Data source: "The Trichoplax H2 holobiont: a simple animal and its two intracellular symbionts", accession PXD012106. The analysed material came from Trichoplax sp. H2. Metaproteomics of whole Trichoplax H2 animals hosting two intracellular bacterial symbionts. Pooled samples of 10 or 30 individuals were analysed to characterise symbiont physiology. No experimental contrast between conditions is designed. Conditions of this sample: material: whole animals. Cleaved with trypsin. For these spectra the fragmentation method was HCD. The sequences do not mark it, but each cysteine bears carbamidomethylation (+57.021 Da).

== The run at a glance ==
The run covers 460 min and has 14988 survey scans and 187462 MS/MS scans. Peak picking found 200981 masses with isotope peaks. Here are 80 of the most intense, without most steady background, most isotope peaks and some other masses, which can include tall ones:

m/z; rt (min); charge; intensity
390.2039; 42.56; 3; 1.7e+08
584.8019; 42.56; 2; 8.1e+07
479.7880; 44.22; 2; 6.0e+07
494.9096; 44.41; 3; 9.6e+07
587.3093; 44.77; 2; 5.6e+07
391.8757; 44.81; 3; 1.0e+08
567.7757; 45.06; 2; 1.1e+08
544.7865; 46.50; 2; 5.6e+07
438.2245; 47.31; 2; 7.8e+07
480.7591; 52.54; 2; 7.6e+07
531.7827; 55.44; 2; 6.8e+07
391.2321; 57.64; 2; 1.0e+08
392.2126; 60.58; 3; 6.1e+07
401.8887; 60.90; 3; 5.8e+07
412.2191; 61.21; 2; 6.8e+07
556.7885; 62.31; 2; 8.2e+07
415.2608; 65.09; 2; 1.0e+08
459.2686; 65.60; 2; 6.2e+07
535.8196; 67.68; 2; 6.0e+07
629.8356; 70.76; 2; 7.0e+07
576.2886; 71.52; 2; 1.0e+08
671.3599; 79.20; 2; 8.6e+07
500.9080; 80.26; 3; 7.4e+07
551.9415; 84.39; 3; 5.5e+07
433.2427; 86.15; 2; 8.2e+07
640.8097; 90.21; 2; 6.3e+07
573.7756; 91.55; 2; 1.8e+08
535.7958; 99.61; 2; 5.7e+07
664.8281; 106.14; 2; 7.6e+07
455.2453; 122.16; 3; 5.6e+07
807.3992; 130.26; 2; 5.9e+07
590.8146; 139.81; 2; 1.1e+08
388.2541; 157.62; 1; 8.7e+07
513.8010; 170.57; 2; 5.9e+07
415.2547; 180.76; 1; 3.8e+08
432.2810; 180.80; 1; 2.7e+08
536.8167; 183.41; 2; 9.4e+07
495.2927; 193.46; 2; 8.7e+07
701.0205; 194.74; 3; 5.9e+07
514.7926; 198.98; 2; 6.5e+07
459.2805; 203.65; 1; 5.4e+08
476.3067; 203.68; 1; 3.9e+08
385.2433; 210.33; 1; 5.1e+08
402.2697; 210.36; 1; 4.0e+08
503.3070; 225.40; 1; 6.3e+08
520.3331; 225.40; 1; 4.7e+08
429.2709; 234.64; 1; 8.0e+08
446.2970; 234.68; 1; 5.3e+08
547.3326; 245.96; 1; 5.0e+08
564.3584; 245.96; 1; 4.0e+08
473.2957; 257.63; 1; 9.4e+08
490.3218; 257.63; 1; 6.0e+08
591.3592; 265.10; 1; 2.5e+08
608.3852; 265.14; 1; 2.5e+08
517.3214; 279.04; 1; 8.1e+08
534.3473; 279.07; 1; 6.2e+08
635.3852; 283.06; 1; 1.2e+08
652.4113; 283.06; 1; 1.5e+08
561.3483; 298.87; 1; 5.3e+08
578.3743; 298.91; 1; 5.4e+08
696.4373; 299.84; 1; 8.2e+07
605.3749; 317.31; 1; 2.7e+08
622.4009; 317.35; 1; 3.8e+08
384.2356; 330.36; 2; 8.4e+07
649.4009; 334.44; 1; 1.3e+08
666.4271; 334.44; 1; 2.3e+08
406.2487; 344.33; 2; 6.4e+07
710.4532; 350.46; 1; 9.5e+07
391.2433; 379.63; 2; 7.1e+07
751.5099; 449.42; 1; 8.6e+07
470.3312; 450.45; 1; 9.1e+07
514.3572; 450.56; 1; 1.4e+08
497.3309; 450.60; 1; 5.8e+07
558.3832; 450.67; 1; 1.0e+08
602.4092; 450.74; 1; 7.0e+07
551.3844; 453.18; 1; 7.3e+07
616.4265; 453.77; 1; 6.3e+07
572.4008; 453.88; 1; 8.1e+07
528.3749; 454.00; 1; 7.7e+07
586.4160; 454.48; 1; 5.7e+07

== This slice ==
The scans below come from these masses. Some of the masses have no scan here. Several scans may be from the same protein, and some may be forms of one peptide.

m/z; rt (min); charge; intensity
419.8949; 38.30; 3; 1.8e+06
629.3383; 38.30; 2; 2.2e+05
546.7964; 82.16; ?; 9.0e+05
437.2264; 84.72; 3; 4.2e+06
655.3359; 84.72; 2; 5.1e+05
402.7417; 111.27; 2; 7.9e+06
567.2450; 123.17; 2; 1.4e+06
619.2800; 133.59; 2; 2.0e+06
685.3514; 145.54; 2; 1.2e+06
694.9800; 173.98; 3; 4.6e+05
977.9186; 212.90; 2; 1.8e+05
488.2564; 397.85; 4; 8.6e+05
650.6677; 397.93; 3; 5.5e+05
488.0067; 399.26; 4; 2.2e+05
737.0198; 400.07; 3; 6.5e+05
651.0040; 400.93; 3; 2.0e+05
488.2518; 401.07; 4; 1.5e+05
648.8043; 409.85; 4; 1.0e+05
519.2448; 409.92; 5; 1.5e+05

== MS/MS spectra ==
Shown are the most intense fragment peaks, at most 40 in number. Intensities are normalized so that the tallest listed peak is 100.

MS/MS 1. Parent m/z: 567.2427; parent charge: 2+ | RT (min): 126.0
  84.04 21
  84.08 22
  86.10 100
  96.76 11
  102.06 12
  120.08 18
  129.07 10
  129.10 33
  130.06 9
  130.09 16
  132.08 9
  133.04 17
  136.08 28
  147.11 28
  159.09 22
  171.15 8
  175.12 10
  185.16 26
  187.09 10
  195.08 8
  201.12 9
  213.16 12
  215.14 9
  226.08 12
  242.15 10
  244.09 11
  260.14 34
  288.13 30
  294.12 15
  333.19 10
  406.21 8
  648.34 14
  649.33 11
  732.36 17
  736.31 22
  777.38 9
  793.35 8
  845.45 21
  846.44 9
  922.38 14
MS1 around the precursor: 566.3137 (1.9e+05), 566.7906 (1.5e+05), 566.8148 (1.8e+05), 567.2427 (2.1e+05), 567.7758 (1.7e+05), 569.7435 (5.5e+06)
Fragment matches: 147.11 y1 | 333.19 y2 | 736.31 y6 | 922.38 y7 | 129.10 y1-H2O | 130.09 y1-NH3 | 195.08 b2-NH3 | 84.04 imm E-H2O | 84.08 imm K-NH3 | 102.06 imm E | 133.04 imm C(cam) | 159.09 imm W
Best match: NPWGCGEWK, probability 99%

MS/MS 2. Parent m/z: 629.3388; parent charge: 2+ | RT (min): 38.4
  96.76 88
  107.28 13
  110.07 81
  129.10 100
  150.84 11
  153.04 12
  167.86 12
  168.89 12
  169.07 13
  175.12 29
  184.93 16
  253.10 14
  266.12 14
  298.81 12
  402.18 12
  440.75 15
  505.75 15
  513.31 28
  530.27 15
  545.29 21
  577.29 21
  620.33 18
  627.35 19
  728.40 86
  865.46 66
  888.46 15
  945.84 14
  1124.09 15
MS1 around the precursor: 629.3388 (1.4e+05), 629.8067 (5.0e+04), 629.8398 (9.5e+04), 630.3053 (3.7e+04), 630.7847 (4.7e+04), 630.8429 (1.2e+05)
Fragment matches: 175.12 y1 | 513.31 y4 | 627.35 y5 | 728.40 y6 | 865.46 y7 | 530.27 b4 | 505.75 y8-H2O²⁺ | 620.33 precursor-H2O²⁺ | 110.07 imm H
Best match: KTYHTNPQIR, probability 99%

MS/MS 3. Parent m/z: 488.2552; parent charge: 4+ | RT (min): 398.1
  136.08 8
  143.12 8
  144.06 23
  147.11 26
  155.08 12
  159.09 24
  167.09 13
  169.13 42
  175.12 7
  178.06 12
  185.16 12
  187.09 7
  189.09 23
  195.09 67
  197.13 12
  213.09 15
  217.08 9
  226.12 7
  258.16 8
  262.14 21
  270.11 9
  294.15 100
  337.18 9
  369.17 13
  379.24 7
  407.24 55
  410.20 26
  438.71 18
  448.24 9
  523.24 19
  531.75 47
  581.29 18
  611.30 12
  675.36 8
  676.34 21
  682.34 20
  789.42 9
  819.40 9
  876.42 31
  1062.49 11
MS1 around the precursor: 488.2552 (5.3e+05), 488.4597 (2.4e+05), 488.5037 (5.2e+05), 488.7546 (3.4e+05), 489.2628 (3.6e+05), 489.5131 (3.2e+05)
Fragment matches: 147.11 y1 | 262.14 y2 | 448.24 y4 | 611.30 y5 | 682.34 y6 | 819.40 y7 | 410.20 y7²⁺ | 876.42 y8 | 438.71 y8²⁺ | 1062.49 y9 | 531.75 y9²⁺ | 581.29 y10²⁺ | 195.09 b2 | 294.15 b3 | 407.24 b4 | 676.34 b7 | 789.42 b8 | 523.24 y9-NH3²⁺ | 167.09 a2 | 379.24 a4 | 213.09 PN[Deamidated] internal | 270.11 PN[Deamidated]G internal | 136.08 imm Y | 159.09 imm W
Best match: GHVLPN[Deamidated]GLVWGHAYSVDK, probability 80% / GHVLPNGLVWGHAYSVDK selected as M+1, probability 5%

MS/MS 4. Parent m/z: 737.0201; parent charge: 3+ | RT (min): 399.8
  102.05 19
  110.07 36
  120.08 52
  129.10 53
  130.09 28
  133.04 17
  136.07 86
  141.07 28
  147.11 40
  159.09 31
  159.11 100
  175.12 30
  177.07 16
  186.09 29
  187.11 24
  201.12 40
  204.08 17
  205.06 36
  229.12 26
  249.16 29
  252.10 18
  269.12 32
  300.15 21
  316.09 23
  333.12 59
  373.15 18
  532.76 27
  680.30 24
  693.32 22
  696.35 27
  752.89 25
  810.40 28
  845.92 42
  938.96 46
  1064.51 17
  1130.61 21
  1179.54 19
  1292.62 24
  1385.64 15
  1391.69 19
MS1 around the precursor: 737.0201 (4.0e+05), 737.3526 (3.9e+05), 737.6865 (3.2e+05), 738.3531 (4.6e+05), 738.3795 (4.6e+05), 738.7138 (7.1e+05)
Fragment matches: 147.11 y1 | 680.30 y5 | 1064.51 y8 | 532.76 y8²⁺ | 1179.54 y9 | 1292.62 y10 | 1391.69 y11 | 696.35 y11²⁺ | 752.89 y12²⁺ | 810.40 y13²⁺ | 845.92 y14²⁺ | 938.96 y15²⁺ | 205.06 b2 | 333.12 b3 | 129.10 y1-H2O | 130.09 y1-NH3 | 141.07 b2-CH4SO | 269.12 b3-CH4SO | 316.09 b3-NH3 | 177.07 a2 | 186.09 GQ internal | 201.12 DI-CO internal | 229.12 DI internal | 300.15 ADI internal | 373.15 WAD internal | 102.05 imm E | 120.08 imm F | 133.04 imm C(cam) | 159.09 imm W
Best match: M[Oxidation]GQWADIVIDDRLPCFEK, probability 99%

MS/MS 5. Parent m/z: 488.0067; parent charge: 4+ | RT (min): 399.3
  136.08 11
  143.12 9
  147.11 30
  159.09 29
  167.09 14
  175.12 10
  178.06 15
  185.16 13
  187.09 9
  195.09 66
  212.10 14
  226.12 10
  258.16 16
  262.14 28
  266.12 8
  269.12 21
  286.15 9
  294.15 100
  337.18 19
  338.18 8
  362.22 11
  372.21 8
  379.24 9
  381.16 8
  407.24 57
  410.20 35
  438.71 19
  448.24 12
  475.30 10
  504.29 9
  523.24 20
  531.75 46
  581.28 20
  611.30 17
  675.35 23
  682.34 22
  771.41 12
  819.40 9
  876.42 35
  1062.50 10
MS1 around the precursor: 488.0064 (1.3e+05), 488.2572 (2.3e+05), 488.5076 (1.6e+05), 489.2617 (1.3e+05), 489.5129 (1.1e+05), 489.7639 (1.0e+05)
Fragment matches: 147.11 y1 | 262.14 y2 | 448.24 y4 | 611.30 y5 | 682.34 y6 | 819.40 y7 | 410.20 y7²⁺ | 876.42 y8 | 438.71 y8²⁺ | 1062.50 y9 | 531.75 y9²⁺ | 581.28 y10²⁺ | 195.09 b2 | 294.15 b3 | 407.24 b4 | 504.29 b5 | 675.35 b7 | 338.18 b7²⁺ | 523.24 y9-NH3²⁺ | 771.41 b8-NH3 | 167.09 a2 | 379.24 a4 | 212.10 PN internal | 258.16 VW-CO internal | 266.12 GHA internal | 269.12 PNG internal | 286.15 VW internal | 381.16 WGH internal | 136.08 imm Y | 159.09 imm W
Best match: GHVLPNGLVWGHAYSVDK, probability 99%

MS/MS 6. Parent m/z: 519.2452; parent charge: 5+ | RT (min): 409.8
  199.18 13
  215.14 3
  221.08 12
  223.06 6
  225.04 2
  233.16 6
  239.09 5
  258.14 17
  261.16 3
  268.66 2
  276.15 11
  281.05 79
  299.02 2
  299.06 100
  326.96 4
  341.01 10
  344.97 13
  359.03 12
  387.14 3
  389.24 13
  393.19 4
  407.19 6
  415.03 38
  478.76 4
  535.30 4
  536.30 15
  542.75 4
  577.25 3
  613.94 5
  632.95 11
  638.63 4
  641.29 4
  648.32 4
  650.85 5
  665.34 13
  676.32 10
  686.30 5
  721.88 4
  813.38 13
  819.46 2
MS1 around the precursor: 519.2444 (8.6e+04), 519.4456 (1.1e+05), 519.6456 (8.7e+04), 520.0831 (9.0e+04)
Fragment matches: 276.15 y2 | 389.24 y3 | 536.30 y4 | 268.66 y4²⁺ | 577.25 b4 | 676.32 b5 | 813.38 b6 | 407.19 b6²⁺ | 613.94 b14³⁺ | 632.95 b15³⁺ | 686.30 b16³⁺ | 258.14 y2-H2O | 648.32 a5
Best match: RPCYVHPSDKHEFWGCFIEK, probability 90%

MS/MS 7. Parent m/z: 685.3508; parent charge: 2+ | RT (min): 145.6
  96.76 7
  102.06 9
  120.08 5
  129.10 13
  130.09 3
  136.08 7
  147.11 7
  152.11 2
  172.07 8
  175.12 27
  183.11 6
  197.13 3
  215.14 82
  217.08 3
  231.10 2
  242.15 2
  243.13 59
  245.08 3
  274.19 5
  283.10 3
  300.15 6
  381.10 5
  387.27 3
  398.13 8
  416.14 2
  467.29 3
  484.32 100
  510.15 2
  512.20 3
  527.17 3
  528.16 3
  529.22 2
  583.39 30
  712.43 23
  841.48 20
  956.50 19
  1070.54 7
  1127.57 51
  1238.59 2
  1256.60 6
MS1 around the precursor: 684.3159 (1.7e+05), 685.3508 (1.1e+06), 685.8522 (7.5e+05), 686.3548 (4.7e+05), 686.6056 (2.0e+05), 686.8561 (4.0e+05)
Fragment matches: 175.12 y1 | 274.19 y2 | 387.27 y3 | 484.32 y4 | 583.39 y5 | 712.43 y6 | 841.48 y7 | 956.50 y8 | 1070.54 y9 | 1127.57 y10 | 1256.60 y11 | 243.13 b2 | 300.15 b3 | 529.22 b5 | 467.29 y4-NH3 | 1238.59 y11-H2O | 512.20 b5-NH3 | 215.14 a2 | 172.07 GN internal | 197.13 VP internal | 217.08 DE-CO internal | 245.08 DE internal | 416.14 EGND internal | 102.06 imm E
Best match: IEGNDEEVPLVR, probability 99%

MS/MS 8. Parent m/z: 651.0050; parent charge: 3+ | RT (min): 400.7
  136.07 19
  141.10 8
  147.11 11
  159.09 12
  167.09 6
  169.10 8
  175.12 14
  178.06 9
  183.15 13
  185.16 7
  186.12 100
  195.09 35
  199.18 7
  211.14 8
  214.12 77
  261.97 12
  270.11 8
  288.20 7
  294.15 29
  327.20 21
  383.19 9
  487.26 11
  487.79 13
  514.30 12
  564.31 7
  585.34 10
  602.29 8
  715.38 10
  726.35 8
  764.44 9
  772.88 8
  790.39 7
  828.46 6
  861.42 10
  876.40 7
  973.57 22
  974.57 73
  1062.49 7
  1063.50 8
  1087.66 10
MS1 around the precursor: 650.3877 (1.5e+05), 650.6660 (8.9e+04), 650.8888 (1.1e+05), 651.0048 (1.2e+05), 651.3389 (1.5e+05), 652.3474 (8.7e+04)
Fragment matches: 147.11 y1 | 876.40 y8 | 1062.49 y9 | 195.09 b2 | 294.15 b3 | 602.29 b6-NH3 | 167.09 a2 | 136.07 imm Y | 159.09 imm W | 1063.50 y9 iso1
Best match: GHVLPN[Deamidated]GLVWGHAYSVDK selected as M+1, probability 40% / GHVLPNGLVWGHAYSVDK selected as M+2, probability 25%

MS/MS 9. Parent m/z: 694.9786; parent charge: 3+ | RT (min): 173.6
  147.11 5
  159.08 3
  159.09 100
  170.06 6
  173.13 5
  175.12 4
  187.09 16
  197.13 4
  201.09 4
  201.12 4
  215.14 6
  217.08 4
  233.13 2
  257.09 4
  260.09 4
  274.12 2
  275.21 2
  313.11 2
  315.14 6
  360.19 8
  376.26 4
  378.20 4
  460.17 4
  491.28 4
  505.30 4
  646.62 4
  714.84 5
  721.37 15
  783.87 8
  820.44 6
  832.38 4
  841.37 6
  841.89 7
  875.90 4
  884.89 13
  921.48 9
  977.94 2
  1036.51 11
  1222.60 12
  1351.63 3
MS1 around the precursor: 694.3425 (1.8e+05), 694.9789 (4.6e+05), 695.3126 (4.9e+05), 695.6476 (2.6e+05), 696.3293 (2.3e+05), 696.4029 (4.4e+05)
Fragment matches: 147.11 y1 | 275.21 y2 | 376.26 y3 | 505.30 y4 | 721.37 y6 | 820.44 y7 | 921.48 y8 | 1036.51 y9 | 1222.60 y10 | 1351.63 y11 | 783.87 y14²⁺ | 841.37 y15²⁺ | 884.89 y16²⁺ | 977.94 y17²⁺ | 315.14 b3 | 832.38 y15-H2O²⁺ | 875.90 y16-H2O²⁺ | 173.13 TV-CO internal | 201.09 AE internal | 201.12 TV internal | 217.08 DT internal | 260.09 SDG internal | 274.12 WS internal | 159.09 imm W
Best match: GAWSDGSAEWDTVSEETKK, probability 99%

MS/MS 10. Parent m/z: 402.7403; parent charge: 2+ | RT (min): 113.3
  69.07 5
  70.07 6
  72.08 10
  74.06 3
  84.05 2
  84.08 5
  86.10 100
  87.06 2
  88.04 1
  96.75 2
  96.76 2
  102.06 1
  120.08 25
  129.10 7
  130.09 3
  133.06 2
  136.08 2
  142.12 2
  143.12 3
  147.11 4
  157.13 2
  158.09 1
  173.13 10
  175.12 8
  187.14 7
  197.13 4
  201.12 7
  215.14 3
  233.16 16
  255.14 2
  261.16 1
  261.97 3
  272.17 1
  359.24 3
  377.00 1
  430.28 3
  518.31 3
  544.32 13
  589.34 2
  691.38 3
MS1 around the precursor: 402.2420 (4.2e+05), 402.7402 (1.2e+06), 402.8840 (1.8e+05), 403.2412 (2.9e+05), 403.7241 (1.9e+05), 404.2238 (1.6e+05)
Fragment matches: 175.12 y1 | 359.24 y3 | 430.28 y4 | 544.32 y5 | 691.38 y6 | 261.16 b2 | 158.09 y1-NH3 | 233.16 a2 | 86.10 imm L/I | 87.06 imm N | 120.08 imm F
Best match: IFNALAR, probability 80%

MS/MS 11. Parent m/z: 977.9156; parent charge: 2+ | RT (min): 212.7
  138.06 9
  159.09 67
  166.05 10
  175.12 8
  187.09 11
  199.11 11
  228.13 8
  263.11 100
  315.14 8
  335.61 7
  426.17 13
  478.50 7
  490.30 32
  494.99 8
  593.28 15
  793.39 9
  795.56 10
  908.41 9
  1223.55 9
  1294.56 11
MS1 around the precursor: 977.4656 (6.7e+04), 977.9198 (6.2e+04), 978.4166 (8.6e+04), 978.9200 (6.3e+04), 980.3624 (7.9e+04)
Compared with scan 9, the neutral mass is about 128.10 Da lighter. Recurring here: that scan's b3. Shifted by that mass: that scan's y6 to 593.28 (y5 here), y8 to 793.39 (y7 here), y9 to 908.41 (y8 here), y11 to 1223.55 (y10 here).
Fragment matches: 593.28 y5 | 793.39 y7 | 908.41 y8 | 1223.55 y10 | 1294.56 y11 | 315.14 b3 | 159.09 imm W
Best match: GAWSDGSAEWDTVSEETK, probability 90%

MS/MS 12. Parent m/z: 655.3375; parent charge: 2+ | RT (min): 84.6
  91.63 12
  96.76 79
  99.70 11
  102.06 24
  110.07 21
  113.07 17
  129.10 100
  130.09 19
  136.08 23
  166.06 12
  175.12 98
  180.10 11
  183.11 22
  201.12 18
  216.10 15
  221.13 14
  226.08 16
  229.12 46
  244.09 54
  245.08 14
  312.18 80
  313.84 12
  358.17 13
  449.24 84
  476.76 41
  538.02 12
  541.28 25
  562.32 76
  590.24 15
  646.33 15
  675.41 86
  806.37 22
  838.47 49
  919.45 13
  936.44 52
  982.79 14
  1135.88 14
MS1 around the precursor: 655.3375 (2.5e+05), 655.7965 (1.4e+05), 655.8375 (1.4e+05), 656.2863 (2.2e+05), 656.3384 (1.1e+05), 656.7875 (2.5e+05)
Fragment matches: 175.12 y1 | 312.18 y2 | 449.24 y3 | 562.32 y4 | 675.41 y5 | 838.47 y6 | 476.76 y7²⁺ | 541.28 y8²⁺ | 229.12 b2 | 358.17 b3 | 201.12 a2 | 646.33 precursor-H2O²⁺ | 216.10 EN-CO internal | 226.08 EN-H2O internal | 244.09 EN internal | 245.08 DE internal | 102.06 imm E | 110.07 imm H | 136.08 imm Y
Best match: LDENYLLHHR, probability 99%

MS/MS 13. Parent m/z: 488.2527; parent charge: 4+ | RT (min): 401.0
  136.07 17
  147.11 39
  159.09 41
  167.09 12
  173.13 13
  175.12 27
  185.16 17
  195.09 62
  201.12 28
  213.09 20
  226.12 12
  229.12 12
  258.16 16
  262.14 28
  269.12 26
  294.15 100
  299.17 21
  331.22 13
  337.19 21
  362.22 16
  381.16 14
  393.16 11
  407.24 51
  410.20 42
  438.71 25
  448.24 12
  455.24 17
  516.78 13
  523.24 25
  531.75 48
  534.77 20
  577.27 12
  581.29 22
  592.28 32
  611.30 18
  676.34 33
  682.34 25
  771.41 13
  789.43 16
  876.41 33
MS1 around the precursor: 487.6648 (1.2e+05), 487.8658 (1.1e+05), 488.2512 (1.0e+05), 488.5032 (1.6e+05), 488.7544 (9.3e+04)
Against scan 5, the neutral mass is about 0.98 Da heavier. The peaks in common include scan 5's y4, y5, y6, y7²⁺, y8, y8²⁺, y9²⁺ and y10²⁺. Moved by the same mass: that scan's b7 to 676.34.
Fragment matches: 147.11 y1 | 262.14 y2 | 448.24 y4 | 611.30 y5 | 682.34 y6 | 410.20 y7²⁺ | 876.41 y8 | 438.71 y8²⁺ | 531.75 y9²⁺ | 581.29 y10²⁺ | 195.09 b2 | 294.15 b3 | 407.24 b4 | 676.34 b7 | 789.43 b8 | 523.24 y9-NH3²⁺ | 771.41 b8-H2O | 167.09 a2 | 213.09 PN[Deamidated] internal | 381.16 WGH internal | 136.07 imm Y | 159.09 imm W
Best match: GHVLPN[Deamidated]GLVWGHAYSVDK, probability 90%

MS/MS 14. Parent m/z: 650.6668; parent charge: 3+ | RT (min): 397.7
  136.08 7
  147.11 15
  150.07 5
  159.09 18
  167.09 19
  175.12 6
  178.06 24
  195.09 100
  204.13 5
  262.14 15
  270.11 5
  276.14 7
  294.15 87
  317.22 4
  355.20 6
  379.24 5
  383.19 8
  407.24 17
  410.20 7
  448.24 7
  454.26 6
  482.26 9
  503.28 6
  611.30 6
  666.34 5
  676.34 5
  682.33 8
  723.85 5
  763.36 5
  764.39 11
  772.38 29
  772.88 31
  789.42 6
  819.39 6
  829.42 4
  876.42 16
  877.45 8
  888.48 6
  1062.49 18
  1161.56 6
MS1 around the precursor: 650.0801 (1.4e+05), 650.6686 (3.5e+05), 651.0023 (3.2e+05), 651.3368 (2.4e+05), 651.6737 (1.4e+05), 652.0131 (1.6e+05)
Same neutral mass as scan 13, in a different charge state, but 3 min earlier. Recurring here: that scan's b8, y1, y2, y4, y5, y6, y7²⁺ and y8.
Fragment matches: 147.11 y1 | 262.14 y2 | 448.24 y4 | 611.30 y5 | 682.33 y6 | 819.39 y7 | 410.20 y7²⁺ | 876.42 y8 | 1062.49 y9 | 1161.56 y10 | 666.34 y12²⁺ | 723.85 y13²⁺ | 772.38 y14²⁺ | 195.09 b2 | 294.15 b3 | 407.24 b4 | 676.34 b7 | 789.42 b8 | 888.48 b9 | 276.14 b3-H2O | 167.09 a2 | 379.24 a4 | 270.11 PN[Deamidated]G internal | 383.19 LPN[Deamidated]G internal | 482.26 PN[Deamidated]GLV internal | 136.08 imm Y | 159.09 imm W | 772.88 y14²⁺ iso1
Best match: GHVLPN[Deamidated]GLVWGHAYSVDK, probability 98%

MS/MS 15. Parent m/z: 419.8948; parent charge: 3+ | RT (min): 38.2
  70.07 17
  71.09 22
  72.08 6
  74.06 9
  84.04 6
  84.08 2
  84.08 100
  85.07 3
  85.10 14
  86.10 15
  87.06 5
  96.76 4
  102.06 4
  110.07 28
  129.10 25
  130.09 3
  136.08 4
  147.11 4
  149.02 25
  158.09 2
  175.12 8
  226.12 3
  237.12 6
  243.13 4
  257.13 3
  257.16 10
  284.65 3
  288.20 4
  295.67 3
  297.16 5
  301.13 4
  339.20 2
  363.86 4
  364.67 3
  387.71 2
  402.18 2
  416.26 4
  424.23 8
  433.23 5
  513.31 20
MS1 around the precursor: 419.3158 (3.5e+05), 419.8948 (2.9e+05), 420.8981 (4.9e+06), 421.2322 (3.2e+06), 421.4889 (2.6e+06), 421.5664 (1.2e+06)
Fragment matches: 175.12 y1 | 288.20 y2 | 416.26 y3 | 513.31 y4 | 257.16 y4²⁺ | 433.23 y7²⁺ | 158.09 y1-NH3 | 424.23 y7-H2O²⁺ | 257.13 b4-NH3²⁺ | 364.67 b6-NH3²⁺ | 339.20 PQI internal | 402.18 TYH internal | 70.07 imm P | 74.06 imm T | 84.04 imm Q-NH3 | 84.08 imm K-NH3 | 86.10 imm L/I | 87.06 imm N | 110.07 imm H | 136.08 imm Y
Best match: KTYHTNPQIR, probability 99%

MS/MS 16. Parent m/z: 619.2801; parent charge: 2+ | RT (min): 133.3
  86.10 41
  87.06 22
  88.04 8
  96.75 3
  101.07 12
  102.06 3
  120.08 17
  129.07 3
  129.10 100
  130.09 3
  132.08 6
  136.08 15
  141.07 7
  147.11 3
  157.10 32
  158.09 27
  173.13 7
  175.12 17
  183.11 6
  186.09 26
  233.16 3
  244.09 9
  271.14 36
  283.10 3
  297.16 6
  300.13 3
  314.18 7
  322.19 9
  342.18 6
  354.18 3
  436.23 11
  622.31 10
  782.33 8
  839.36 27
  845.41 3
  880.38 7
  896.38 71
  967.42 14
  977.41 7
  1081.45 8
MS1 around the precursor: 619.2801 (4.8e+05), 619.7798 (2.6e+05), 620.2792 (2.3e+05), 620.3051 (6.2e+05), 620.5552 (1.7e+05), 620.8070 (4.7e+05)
Fragment matches: 175.12 y1 | 322.19 y2 | 436.23 y3 | 622.31 y4 | 782.33 y5 | 839.36 y6 | 896.38 y7 | 967.42 y8 | 157.10 b2 | 271.14 b3 | 342.18 b4 | 158.09 y1-NH3 | 129.10 a2 | 314.18 a4 | 101.07 AG-CO internal | 129.07 AG internal | 186.09 NA internal | 300.13 NAGG internal | 87.06 imm N | 120.08 imm F
Best match: GVNAGGCWNFR, probability 99%

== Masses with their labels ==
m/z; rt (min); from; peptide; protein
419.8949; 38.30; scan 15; KTYHTNPQIR; Calpain catalytic domain-containing protein (B3RNL8)
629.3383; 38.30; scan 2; KTYHTNPQIR; Calpain catalytic domain-containing protein (B3RNL8)
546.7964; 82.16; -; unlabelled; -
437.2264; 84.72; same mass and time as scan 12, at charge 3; LDENYLLHHR; Calpain catalytic domain-containing protein (B3RNL8)
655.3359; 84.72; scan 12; LDENYLLHHR; Calpain catalytic domain-containing protein (B3RNL8)
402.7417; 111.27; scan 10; IFNALAR (uncertain); Calpain catalytic domain-containing protein (B3RNL8), if the peptide is right
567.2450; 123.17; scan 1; NPWGCGEWK; Calpain catalytic domain-containing protein (B3RNL8)
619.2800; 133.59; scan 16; GVNAGGCWNFR; Calpain catalytic domain-containing protein (B3RNL8)
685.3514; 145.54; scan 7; IEGNDEEVPLVR; Calpain catalytic domain-containing protein (B3RNL8)
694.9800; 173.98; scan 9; GAWSDGSAEWDTVSEETKK; Calpain catalytic domain-containing protein (B3RNL8)
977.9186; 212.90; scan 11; GAWSDGSAEWDTVSEETK; Calpain catalytic domain-containing protein (B3RNL8)
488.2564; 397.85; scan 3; GHVLPN[Deamidated]GLVWGHAYSVDK (uncertain); Calpain catalytic domain-containing protein (B3RNL8)
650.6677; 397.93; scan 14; GHVLPN[Deamidated]GLVWGHAYSVDK; Calpain catalytic domain-containing protein (B3RNL8)
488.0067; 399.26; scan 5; GHVLPNGLVWGHAYSVDK; Calpain catalytic domain-containing protein (B3RNL8)
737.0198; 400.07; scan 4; M[Oxidation]GQWADIVIDDRLPCFEK; Calpain catalytic domain-containing protein (B3RNL8)
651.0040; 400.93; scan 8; GHVLPN[Deamidated]GLVWGHAYSVDK selected as M+1 (only a guess); Calpain catalytic domain-containing protein (B3RNL8), if the peptide is right
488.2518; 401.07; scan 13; GHVLPN[Deamidated]GLVWGHAYSVDK; Calpain catalytic domain-containing protein (B3RNL8)
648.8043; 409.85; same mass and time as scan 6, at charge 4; RPCYVHPSDKHEFWGCFIEK; Calpain catalytic domain-containing protein (B3RNL8)
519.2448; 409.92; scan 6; RPCYVHPSDKHEFWGCFIEK; Calpain catalytic domain-containing protein (B3RNL8)

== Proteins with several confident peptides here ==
- Scans 1, 2, 3, 4, 5, 6, 7, 9, 11, 12, 13, 14, 15 and 16: 10 peptides of Calpain catalytic domain-containing protein (TRIADDRAFT_21543, B3RNL8, Trichoplax adhaerens). These scans cover residues 124-141, 144-163, 230-247, 251-262, 265-292, 349-369 and 421-430 of its 484 residues. Scans 8 and 10 may belong here too.